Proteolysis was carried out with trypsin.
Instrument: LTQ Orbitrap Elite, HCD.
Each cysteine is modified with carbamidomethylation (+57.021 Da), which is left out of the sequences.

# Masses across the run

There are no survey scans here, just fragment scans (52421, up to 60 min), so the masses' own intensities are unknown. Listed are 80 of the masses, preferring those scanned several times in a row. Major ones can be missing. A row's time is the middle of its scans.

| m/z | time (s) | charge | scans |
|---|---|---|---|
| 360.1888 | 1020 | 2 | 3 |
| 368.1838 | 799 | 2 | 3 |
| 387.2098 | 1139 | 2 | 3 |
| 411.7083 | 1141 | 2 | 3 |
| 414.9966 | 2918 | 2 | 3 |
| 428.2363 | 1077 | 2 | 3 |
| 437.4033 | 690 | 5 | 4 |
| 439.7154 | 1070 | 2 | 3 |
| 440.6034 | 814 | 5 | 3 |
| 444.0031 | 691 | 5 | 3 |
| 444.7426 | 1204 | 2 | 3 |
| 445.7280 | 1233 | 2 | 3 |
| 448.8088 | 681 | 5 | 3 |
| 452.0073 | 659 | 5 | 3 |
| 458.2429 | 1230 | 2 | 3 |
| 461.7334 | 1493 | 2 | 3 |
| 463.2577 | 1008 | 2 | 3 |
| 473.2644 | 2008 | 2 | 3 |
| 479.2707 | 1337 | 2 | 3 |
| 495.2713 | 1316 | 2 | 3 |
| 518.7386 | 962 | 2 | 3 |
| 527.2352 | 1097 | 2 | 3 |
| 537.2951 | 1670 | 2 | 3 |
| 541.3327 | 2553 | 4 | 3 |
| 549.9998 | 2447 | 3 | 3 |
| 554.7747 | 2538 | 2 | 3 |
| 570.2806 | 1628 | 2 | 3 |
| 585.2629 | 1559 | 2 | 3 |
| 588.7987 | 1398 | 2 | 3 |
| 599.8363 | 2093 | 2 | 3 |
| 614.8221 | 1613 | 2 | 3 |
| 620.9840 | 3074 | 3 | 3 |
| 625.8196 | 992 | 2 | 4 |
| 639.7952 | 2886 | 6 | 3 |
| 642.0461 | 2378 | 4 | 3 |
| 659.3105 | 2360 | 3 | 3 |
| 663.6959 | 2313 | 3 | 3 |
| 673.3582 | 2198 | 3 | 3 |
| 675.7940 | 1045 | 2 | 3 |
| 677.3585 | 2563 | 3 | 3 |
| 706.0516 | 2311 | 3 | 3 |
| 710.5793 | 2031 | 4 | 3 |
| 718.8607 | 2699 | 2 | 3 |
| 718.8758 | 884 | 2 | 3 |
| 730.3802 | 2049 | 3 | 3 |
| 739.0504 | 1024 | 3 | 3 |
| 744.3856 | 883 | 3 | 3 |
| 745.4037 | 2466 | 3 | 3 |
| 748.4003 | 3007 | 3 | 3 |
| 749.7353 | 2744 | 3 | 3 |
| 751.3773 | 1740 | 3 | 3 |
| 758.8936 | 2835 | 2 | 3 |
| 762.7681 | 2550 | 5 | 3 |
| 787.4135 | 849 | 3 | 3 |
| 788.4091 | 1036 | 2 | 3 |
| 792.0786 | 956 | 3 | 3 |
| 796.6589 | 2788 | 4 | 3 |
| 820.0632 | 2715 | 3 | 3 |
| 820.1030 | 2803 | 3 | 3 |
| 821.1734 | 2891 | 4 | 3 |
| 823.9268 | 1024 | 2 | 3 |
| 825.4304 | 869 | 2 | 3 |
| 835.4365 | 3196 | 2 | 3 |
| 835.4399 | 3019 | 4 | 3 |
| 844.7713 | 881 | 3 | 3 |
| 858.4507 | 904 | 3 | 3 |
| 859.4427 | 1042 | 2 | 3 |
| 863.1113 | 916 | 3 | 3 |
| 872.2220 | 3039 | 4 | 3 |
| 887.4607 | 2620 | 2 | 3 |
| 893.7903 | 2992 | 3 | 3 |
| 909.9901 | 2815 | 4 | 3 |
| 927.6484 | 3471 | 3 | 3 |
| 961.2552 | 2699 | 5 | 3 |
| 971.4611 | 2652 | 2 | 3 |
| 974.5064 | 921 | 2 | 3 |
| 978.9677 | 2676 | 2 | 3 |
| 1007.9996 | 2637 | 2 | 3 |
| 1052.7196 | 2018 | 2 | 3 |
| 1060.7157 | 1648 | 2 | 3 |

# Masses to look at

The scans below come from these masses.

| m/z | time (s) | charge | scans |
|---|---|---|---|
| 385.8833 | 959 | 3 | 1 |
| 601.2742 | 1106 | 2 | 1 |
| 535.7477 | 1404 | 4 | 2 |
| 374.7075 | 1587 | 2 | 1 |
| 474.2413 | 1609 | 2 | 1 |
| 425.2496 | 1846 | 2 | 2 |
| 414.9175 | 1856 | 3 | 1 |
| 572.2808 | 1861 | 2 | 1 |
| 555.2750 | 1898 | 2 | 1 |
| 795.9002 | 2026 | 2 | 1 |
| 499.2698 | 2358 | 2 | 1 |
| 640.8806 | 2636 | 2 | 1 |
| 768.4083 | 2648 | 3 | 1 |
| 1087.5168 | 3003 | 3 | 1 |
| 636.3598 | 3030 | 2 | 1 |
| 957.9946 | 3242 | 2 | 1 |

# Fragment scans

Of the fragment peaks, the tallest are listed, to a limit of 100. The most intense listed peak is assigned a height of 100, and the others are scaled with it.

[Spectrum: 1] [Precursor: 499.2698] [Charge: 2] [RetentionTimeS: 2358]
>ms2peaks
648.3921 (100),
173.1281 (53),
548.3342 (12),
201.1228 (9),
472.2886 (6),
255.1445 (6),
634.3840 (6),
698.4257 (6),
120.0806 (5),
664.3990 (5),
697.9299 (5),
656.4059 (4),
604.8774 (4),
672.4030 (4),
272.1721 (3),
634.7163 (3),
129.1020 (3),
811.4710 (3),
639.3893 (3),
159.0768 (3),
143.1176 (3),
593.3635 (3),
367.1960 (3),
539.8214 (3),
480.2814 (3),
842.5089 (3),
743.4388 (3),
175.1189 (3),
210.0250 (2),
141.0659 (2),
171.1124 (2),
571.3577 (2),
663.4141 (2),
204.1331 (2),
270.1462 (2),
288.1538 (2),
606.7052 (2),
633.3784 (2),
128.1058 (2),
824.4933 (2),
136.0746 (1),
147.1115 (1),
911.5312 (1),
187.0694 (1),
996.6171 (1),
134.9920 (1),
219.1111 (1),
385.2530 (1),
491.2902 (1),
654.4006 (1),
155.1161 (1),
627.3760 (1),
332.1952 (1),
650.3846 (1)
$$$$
Interpretation: GEFAILYGK [fairly high]
Labelled peaks:
120.08	imm. F
129.10	y1-H2O
136.07	imm. Y
147.11	y1
159.08	a2
187.07	b2
204.13	y2
367.20	y3
480.28	y4
593.36	y5
664.40	y6
811.47	y7

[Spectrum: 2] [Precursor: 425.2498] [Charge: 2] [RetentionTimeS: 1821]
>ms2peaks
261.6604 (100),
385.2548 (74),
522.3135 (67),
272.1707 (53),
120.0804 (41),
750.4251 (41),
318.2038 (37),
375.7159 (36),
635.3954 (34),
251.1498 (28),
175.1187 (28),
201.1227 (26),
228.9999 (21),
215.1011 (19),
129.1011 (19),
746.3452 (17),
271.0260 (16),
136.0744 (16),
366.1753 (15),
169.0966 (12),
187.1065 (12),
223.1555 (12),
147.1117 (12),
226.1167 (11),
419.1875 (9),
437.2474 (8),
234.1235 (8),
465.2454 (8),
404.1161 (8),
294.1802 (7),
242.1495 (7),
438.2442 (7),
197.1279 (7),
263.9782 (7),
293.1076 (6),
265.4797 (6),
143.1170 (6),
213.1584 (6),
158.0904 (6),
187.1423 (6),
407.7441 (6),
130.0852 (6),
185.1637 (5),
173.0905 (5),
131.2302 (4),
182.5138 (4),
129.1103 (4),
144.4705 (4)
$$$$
Interpretation: VDLHLPR [high]
Labelled peaks:
158.09	y1-NH3
175.12	y1
187.11	a2
215.10	b2
223.16	internal LH-CO
251.15	internal LH
261.66	y4++
272.17	y2
318.20	y5++
366.18	internal DLH
375.72	y6++
385.25	y3
437.25	a4
465.25	b4
522.31	y4
635.40	y5
750.43	y6

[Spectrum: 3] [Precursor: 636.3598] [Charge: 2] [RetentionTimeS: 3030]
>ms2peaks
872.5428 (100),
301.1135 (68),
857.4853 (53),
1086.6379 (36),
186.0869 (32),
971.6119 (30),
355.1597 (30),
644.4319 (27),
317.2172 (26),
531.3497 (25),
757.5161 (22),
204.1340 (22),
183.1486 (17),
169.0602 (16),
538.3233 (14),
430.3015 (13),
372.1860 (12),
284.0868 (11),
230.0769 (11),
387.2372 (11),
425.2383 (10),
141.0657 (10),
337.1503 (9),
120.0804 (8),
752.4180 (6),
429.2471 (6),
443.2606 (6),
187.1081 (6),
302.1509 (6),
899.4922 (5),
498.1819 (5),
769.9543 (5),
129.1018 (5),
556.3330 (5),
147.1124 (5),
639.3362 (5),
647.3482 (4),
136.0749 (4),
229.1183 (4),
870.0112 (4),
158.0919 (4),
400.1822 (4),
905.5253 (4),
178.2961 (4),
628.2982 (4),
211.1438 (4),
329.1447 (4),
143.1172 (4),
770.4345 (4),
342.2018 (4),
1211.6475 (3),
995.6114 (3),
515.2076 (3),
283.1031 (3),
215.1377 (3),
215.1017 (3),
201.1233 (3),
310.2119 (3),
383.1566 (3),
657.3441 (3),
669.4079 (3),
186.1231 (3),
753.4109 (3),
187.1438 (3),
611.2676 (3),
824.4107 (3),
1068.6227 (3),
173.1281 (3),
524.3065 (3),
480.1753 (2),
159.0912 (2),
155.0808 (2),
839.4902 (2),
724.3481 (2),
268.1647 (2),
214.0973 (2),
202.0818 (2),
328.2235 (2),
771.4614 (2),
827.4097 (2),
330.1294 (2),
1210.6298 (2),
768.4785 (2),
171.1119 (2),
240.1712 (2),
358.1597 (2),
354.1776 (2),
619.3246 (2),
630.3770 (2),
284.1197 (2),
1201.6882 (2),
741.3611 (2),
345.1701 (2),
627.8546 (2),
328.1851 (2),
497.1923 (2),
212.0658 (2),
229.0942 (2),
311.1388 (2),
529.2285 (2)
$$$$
Interpretation: ANDVDLLSILAK [high]
Labelled peaks:
129.10	y1-H2O
147.11	y1
158.09	a2
169.06	b2-NH3
186.09	b2
187.11	internal DV-CO
201.12	y2-NH3
202.08	internal ND-CO
215.10	internal DV
229.12	internal DL
230.08	internal ND
283.10	b3-H2O
284.09	b3-NH3
301.11	b3
328.19	internal VDL
329.14	internal NDV
330.13	internal DVD
342.20	internal DLL
372.19	a4
383.16	b4-NH3
400.18	b4
498.18	b5-NH3
515.21	b5
531.35	y5
611.27	b6-NH3
627.85	p-NH3++
628.30	b6
644.43	y6
724.35	b7-NH3
757.52	y7
872.54	y8
971.61	y9
1068.62	y10-H2O
1086.64	y10

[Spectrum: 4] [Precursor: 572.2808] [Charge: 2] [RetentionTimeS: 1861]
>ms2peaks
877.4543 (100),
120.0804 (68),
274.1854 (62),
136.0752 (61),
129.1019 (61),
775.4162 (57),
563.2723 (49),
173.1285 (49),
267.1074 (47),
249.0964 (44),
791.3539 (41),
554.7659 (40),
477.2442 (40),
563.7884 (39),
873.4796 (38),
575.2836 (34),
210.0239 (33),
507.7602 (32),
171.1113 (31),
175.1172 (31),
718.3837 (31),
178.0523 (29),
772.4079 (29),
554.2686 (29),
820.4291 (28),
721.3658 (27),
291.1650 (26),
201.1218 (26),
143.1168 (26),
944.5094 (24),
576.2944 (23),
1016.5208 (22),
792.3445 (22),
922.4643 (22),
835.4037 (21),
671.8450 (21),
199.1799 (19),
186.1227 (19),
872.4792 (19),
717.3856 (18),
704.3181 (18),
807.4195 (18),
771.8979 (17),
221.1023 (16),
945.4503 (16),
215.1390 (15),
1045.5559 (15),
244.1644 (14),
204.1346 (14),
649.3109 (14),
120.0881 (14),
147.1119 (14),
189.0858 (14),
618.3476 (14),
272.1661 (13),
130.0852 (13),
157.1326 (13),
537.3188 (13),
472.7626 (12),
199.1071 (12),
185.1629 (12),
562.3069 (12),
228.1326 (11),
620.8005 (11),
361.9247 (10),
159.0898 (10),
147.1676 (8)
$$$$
Interpretation: EHGPFVWSGK [high]
Labelled peaks:
120.08	imm. F
129.10	y1-H2O
130.09	y1-NH3
147.11	y1
159.09	imm. W
186.12	y2-H2O
204.13	y2
249.10	b2-H2O
267.11	b2
291.17	y3
477.24	y4
507.76	y9++
563.27	p-H2O++
649.31	b6-H2O
820.43	y7
877.45	y8

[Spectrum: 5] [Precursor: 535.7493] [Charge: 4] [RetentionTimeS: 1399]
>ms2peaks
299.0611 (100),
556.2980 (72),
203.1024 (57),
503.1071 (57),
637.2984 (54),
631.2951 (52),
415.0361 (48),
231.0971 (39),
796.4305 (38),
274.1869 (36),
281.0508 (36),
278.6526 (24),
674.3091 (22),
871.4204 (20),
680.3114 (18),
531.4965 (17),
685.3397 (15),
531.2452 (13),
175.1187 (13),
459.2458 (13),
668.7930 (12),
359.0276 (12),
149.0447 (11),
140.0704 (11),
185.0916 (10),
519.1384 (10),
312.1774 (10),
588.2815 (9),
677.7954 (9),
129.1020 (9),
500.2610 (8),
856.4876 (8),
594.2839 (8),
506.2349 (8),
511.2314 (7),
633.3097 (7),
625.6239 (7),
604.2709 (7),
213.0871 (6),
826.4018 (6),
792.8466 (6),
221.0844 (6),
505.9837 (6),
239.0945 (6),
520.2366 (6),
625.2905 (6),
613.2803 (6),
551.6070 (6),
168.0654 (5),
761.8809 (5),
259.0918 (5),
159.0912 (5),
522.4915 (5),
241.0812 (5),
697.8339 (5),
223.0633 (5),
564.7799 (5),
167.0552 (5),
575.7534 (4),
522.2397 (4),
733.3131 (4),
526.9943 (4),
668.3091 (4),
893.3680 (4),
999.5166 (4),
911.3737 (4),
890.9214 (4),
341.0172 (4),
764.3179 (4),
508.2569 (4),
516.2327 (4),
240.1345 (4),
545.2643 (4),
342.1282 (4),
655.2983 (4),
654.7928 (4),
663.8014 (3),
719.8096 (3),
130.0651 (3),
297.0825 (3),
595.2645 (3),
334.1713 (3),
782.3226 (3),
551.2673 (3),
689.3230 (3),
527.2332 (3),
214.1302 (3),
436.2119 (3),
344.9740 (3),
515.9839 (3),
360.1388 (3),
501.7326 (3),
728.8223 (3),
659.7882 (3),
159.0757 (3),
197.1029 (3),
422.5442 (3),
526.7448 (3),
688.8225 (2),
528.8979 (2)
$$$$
Interpretation: TEEEEKEHEKWEPFHR [high]
Labelled peaks:
159.09	imm. W
175.12	y1
203.10	a2
213.09	b2-H2O
231.10	b2
241.08	internal EE-H2O
259.09	internal EE
278.65	y4++
312.18	y2
334.17	y5-H2O++
342.13	b3-H2O
360.14	b3
422.54	y9+++
436.21	y6++
459.25	y3
500.26	y7++
508.26	y11+++
511.23	internal EPFH
516.23	internal EEEK
528.90	b12+++
531.25	p-H2O++++
531.50	p-NH3++++
551.27	y12+++
551.61	y12+++ iso1
556.30	y4
564.78	y8++
594.28	y13+++
633.31	y9++
637.30	y14+++
668.31	y5-NH3
680.31	y15+++
685.34	y5
688.82	y10-H2O++
689.32	y10-NH3++
697.83	y10++
719.81	b11-NH3++
761.88	y11++
792.85	b12++
826.40	y12++
871.42	y6
890.92	y13++
999.52	y7

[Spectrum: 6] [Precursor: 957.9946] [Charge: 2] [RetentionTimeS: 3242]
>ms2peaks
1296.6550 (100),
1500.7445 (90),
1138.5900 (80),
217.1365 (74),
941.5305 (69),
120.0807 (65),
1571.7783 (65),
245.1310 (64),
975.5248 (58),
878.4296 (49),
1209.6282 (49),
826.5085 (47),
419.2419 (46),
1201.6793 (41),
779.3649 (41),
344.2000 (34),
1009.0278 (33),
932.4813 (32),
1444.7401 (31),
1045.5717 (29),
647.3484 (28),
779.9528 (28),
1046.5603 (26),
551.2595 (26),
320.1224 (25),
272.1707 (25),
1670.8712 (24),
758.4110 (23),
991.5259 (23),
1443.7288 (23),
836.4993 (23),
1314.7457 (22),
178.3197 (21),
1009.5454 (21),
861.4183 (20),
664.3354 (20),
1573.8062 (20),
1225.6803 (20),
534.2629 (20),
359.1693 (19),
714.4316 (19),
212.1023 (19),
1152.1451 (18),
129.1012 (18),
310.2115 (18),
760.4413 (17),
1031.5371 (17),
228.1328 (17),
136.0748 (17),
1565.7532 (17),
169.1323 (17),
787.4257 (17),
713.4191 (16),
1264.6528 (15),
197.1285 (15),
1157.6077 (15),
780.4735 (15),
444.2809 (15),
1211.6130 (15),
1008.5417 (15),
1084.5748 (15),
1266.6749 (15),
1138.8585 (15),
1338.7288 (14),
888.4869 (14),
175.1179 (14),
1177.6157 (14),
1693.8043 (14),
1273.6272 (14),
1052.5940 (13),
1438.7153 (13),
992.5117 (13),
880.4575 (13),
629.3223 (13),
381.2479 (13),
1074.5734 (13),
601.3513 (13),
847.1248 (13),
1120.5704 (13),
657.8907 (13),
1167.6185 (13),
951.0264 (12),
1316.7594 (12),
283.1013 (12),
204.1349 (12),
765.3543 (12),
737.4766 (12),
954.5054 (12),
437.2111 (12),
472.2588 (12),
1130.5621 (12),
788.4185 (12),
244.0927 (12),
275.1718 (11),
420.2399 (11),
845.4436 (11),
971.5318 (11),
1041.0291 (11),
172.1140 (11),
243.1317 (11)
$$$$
Interpretation: MIVAGFSAYSQILDFPR [high]
Labelled peaks:
120.08	imm. F
136.07	imm. Y
175.12	y1
217.14	a2
228.13	internal VAG
245.13	b2
272.17	y2
344.20	b3
419.24	y3
472.26	b5
534.26	y4
647.35	y5
760.44	y6
888.49	y7
975.52	y8
1120.57	y9-H2O
1138.59	y9
1209.63	y10
1296.66	y11
1443.73	y12
1444.74	y12 iso1
1500.74	y13
1571.78	y14
1670.87	y15

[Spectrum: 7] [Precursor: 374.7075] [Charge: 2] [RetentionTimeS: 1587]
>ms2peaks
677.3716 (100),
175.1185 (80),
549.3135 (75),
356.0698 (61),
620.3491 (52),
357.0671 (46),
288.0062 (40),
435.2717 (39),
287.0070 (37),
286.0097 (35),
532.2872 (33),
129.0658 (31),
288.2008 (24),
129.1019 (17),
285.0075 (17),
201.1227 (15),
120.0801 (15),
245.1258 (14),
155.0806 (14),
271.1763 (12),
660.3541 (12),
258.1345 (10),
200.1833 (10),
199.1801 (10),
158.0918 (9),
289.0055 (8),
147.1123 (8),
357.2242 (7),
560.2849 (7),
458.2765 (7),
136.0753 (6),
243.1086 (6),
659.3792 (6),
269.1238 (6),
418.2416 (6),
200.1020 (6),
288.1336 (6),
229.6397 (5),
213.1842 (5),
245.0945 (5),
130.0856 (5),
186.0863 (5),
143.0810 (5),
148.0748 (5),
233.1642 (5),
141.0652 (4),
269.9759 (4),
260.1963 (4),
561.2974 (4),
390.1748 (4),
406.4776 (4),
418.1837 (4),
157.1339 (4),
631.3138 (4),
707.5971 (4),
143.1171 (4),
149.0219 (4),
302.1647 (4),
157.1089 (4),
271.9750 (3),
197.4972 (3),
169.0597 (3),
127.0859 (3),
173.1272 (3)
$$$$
Interpretation: AGANFLR [high]
Labelled peaks:
120.08	imm. F
129.07	b2
157.11	y1-H2O
158.09	y1-NH3
175.12	y1
186.09	internal AN
200.10	b3
243.11	internal GAN
271.18	y2-NH3
288.20	y2
302.16	y5-NH3++
390.17	internal GANF
418.24	y3-NH3
435.27	y3
532.29	y4-NH3
549.31	y4
620.35	y5
677.37	y6

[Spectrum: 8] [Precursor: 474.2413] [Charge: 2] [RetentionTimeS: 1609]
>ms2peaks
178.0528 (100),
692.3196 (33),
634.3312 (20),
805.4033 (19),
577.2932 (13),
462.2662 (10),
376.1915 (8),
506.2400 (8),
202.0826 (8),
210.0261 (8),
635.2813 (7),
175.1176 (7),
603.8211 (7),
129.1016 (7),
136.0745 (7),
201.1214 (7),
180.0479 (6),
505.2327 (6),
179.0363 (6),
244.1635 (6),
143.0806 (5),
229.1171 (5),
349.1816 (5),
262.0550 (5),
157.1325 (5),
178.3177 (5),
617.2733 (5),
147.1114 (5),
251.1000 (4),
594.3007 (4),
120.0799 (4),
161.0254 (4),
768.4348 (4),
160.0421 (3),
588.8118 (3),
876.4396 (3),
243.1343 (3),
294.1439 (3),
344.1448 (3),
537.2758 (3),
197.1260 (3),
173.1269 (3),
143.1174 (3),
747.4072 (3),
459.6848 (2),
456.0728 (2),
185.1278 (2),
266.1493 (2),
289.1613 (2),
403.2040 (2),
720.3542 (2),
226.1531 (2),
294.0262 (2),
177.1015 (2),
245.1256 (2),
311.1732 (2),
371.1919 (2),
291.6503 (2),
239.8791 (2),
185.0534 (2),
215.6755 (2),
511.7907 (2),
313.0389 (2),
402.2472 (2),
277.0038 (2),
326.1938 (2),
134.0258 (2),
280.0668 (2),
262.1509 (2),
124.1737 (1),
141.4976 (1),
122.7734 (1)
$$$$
Interpretation: AALDDLSSR [high]
Labelled peaks:
143.08	b2
175.12	y1
245.13	y2-NH3
262.15	y2
344.14	internal LDD
349.18	y3
371.19	b4
403.20	y7++
462.27	y4
577.29	y5
692.32	y6
805.40	y7
876.44	y8

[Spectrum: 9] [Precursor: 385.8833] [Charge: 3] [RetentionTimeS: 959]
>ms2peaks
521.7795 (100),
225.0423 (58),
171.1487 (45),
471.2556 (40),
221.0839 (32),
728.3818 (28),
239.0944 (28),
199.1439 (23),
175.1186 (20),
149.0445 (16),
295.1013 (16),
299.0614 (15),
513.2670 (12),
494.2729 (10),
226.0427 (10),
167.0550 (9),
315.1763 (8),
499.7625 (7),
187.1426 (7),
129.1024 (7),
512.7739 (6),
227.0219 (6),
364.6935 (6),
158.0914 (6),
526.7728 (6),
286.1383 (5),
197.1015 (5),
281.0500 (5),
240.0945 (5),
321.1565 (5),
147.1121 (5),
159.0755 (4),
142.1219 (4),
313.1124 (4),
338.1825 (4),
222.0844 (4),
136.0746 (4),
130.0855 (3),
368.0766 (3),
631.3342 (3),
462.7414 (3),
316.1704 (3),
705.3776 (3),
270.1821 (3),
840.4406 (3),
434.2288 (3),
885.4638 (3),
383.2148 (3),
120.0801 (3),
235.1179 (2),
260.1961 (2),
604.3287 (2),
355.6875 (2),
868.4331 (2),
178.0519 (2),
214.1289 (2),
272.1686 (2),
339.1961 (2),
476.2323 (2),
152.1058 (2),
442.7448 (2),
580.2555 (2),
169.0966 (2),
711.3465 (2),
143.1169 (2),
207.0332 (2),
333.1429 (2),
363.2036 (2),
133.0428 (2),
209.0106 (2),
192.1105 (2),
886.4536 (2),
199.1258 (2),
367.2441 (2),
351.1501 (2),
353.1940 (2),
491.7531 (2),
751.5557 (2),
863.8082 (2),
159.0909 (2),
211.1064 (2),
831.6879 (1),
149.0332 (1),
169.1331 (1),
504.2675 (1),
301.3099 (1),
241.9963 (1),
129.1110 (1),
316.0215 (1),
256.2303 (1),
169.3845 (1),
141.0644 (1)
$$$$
Interpretation: LTGRPHGVYR [high]
Labelled peaks:
136.07	imm. Y
158.09	y1-NH3
175.12	y1
187.14	a2
315.18	internal TGR
316.17	y5++
321.16	y2-NH3
338.18	y2
364.69	y6++
434.23	y7-NH3++
442.74	y7++
462.74	y8-NH3++
471.26	y8++
494.27	y4
512.77	y9-H2O++
513.27	y9-NH3++
521.78	y9++
631.33	y5
728.38	y6

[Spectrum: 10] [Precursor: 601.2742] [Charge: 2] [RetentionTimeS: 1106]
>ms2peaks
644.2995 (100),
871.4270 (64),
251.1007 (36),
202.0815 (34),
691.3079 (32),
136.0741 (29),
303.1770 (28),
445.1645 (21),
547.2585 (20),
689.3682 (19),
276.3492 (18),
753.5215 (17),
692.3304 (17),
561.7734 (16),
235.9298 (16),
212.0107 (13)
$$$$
Interpretation: NSENLPEDQR [high]
Labelled peaks:
202.08	b2
303.18	y2
445.16	b4
644.30	y5
871.43	y7

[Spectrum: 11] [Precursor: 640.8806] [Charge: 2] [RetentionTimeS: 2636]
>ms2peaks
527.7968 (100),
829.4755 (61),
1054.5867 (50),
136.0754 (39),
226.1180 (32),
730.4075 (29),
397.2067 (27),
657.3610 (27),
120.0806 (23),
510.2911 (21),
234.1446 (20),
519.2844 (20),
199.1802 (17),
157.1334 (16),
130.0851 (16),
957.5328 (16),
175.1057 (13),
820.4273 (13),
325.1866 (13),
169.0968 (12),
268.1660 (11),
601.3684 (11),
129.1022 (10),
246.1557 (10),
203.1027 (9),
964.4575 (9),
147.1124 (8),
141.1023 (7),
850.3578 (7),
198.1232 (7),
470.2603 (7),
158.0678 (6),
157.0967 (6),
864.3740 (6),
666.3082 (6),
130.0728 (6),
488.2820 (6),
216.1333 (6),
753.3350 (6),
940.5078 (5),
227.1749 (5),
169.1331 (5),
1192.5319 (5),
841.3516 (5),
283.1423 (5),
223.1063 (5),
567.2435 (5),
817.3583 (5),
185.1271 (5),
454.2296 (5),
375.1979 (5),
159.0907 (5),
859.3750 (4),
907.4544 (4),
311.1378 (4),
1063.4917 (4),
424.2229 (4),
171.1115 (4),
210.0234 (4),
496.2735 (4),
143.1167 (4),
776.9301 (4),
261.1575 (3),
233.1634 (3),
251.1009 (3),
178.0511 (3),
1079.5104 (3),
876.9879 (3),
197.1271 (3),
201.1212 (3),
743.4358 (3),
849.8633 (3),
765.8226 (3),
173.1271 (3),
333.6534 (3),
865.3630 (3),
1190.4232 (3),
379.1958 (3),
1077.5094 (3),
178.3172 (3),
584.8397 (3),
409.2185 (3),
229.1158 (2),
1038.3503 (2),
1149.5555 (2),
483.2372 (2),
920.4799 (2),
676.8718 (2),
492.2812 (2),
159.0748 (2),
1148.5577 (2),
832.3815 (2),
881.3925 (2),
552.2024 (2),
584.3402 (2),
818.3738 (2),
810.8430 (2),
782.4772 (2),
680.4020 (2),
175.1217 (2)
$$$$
Interpretation: LLPQVELIEAR [high]
Labelled peaks:
199.18	a2
227.17	b2
246.16	y2
325.19	internal PQV
375.20	y3
454.23	internal PQVE
470.26	internal QVEL
488.28	y4
519.28	y9-NH3++
527.80	y9++
584.34	y10++
584.84	y10++ iso1
601.37	y5
680.40	b6
730.41	y6
829.48	y7
940.51	y8-NH3
957.53	y8
1054.59	y9

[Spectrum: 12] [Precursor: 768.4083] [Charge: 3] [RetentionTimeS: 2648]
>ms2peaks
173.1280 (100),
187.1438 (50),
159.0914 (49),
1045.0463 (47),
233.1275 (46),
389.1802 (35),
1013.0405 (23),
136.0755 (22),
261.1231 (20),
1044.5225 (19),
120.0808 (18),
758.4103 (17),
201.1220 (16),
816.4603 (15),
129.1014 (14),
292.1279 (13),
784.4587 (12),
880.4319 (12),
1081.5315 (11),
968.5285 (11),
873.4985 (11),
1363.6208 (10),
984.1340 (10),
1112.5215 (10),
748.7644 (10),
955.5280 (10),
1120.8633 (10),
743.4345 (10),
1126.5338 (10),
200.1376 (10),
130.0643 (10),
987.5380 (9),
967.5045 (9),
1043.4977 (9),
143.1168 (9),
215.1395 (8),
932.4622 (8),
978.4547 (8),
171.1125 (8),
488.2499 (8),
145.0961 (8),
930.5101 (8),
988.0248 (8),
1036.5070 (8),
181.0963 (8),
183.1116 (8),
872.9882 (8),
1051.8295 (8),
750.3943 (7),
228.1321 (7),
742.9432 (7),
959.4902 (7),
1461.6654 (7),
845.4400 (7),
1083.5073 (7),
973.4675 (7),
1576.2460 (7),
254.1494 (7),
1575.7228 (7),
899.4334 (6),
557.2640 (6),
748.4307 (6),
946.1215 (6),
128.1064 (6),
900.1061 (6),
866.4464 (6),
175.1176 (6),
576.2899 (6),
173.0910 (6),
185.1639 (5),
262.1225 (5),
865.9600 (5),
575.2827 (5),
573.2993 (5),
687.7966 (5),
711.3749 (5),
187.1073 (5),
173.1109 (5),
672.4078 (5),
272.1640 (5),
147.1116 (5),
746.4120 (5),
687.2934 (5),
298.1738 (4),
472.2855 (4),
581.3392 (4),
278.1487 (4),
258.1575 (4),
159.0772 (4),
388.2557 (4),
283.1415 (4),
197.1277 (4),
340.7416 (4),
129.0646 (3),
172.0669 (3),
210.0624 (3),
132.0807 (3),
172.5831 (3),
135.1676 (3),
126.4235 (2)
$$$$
Interpretation: no reliable match

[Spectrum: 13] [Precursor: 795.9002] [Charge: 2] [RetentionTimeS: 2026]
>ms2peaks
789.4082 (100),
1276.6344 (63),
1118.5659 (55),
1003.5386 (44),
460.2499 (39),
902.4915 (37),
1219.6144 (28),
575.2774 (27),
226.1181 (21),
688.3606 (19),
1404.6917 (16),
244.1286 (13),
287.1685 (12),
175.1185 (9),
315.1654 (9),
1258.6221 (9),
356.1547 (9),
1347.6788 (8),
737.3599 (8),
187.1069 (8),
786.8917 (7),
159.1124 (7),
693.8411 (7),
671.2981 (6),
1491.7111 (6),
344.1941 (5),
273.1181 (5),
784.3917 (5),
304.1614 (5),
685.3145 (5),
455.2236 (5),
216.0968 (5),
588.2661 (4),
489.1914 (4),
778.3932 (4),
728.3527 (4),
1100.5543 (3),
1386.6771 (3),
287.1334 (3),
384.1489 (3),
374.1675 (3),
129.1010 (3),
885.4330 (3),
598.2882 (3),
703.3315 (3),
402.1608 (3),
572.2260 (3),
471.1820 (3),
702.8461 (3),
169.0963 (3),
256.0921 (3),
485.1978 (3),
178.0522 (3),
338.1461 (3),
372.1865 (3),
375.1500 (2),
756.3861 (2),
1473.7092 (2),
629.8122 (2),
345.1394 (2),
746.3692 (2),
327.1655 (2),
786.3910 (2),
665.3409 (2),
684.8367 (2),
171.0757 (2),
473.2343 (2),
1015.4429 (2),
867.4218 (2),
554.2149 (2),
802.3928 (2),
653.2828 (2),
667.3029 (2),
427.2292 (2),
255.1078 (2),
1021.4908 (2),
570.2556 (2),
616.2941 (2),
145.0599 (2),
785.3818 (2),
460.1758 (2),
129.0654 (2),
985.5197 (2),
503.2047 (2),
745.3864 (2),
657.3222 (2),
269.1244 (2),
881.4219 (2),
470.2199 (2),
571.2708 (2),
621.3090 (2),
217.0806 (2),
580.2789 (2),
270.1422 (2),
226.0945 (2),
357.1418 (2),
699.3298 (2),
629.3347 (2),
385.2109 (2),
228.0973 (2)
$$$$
Interpretation: VSGAGTDTITIDGVER [high]
Labelled peaks:
129.07	internal GA
145.06	internal SG
159.11	a2
169.10	b2-H2O
175.12	y1
187.11	b2
216.10	internal SGA
217.08	internal TD
226.12	b3-H2O
244.13	b3
273.12	internal SGAG
287.13	y2-NH3
287.17	a4
304.16	y2
315.17	b4
344.19	a5
345.14	internal AGTD
372.19	b5
375.15	internal GTDT
455.22	b6-H2O
460.25	y4
473.23	b6
570.26	b7-H2O
575.28	y5
588.27	b7
629.81	y12-H2O++
665.34	y13-H2O++
671.30	b8-H2O
688.36	y6
693.84	y14-H2O++
702.85	y14++
737.36	y15-H2O++
746.37	y15++
786.89	p-H2O++
789.41	y7
802.39	b9
885.43	b10-H2O
902.49	y8
985.52	y9-H2O
1003.54	y9
1100.55	y10-H2O
1118.57	y10
1219.61	y11
1258.62	y12-H2O
1276.63	y12
1347.68	y13
1386.68	y14-H2O
1404.69	y14
1473.71	y15-H2O

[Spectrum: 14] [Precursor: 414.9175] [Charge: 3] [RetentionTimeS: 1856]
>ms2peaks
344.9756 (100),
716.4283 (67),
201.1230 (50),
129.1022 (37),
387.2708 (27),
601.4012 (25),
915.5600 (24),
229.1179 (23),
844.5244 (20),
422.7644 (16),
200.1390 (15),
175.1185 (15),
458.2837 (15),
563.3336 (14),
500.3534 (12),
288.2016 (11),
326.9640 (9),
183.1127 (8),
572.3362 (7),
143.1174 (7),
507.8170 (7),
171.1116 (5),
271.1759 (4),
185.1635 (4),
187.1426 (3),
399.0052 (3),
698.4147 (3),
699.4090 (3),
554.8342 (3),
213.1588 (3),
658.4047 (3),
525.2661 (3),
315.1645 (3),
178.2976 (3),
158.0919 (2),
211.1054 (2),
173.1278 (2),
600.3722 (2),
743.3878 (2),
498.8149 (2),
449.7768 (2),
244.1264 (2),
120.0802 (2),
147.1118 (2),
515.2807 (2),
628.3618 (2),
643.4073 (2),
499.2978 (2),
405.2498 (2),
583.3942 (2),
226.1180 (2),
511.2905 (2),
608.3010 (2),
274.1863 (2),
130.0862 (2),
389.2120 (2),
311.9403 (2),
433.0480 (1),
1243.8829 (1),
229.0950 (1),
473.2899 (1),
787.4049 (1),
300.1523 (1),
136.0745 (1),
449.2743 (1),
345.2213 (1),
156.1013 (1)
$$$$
Interpretation: VEVAKDTIVLR [high]
Labelled peaks:
143.12	internal VA-CO
158.09	y1-NH3
171.11	internal VA
175.12	y1
185.16	internal IV-CO
200.14	internal AK
201.12	a2
211.11	b2-H2O
213.16	internal IV
229.12	b2
244.13	internal KD
271.18	y2-NH3
288.20	y2
300.15	internal EVA
315.16	internal AKD
387.27	y3
422.76	y7++
449.27	y8-H2O++
458.28	y8++
498.81	y9-H2O++
500.35	y4
507.82	y9++
563.33	y10-H2O++
572.34	y10++
583.39	y5-H2O
601.40	y5
698.41	y6-H2O
716.43	y6
743.39	b7
844.52	y7
915.56	y8

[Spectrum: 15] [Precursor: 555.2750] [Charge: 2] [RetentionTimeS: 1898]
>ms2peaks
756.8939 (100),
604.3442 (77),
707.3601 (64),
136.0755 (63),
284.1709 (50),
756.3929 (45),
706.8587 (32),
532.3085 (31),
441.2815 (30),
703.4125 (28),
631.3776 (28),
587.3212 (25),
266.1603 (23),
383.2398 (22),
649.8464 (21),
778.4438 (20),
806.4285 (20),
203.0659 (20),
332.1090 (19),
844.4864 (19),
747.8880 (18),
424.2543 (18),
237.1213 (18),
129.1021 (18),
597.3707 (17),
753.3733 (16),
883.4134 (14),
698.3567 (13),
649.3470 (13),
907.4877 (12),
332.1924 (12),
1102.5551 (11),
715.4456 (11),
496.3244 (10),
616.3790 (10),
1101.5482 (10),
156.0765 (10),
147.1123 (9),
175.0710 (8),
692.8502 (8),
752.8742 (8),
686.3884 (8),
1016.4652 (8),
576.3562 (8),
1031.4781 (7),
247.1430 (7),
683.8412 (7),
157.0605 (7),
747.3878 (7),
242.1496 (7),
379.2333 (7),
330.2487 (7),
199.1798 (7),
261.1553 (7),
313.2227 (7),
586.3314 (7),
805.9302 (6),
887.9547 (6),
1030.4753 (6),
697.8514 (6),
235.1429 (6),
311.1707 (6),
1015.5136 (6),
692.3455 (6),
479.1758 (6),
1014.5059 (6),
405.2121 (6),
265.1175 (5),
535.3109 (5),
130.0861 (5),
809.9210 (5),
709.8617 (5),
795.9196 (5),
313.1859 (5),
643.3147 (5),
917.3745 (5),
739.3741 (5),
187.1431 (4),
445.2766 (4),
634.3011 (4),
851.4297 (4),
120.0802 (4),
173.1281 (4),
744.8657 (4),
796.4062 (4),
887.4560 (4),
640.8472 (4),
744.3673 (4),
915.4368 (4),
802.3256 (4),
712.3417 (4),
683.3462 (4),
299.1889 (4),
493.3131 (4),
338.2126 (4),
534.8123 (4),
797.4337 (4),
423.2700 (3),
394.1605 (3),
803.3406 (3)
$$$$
Interpretation: none found

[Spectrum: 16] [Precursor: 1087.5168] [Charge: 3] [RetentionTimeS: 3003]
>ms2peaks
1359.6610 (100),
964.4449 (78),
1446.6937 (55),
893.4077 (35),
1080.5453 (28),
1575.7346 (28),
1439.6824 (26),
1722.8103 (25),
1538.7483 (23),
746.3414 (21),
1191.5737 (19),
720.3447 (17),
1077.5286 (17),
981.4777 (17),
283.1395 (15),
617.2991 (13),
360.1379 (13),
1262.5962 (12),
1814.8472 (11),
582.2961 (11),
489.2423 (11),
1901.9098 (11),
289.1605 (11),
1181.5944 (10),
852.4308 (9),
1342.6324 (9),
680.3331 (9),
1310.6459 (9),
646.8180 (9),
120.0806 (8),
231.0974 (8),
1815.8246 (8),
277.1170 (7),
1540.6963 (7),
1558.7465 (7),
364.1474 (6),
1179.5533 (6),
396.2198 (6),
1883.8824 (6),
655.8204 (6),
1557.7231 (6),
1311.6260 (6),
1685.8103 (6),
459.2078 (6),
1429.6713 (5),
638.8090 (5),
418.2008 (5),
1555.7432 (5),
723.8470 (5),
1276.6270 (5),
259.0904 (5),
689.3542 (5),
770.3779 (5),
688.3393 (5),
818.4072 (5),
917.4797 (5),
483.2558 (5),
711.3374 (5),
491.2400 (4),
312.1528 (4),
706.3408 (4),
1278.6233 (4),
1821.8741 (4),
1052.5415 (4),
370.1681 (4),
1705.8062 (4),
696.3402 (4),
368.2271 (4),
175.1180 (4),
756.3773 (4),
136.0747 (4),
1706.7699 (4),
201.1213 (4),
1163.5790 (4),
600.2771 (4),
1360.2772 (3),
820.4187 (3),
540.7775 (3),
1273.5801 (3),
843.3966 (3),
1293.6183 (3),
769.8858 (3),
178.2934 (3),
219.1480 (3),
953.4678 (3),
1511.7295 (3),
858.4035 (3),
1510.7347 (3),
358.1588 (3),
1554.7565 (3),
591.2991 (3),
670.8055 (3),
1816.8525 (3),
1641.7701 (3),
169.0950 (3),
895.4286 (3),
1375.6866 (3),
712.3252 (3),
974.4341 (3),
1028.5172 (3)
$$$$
Interpretation: unidentified

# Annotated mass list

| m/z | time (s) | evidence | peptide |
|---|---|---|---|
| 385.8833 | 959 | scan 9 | LTGRPHGVYR |
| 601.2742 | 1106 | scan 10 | NSENLPEDQR |
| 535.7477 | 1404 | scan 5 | TEEEEKEHEKWEPFHR |
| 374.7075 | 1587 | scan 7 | AGANFLR |
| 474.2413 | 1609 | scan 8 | AALDDLSSR |
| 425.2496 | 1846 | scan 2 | VDLHLPR |
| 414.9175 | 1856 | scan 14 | VEVAKDTIVLR |
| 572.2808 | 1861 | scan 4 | EHGPFVWSGK |
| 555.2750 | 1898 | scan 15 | no label |
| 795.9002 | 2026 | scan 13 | VSGAGTDTITIDGVER |
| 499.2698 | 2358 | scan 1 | GEFAILYGK |
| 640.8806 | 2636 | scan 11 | LLPQVELIEAR |
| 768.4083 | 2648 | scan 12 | no label |
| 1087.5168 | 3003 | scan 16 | no label |
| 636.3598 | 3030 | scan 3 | ANDVDLLSILAK |
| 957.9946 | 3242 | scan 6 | MIVAGFSAYSQILDFPR |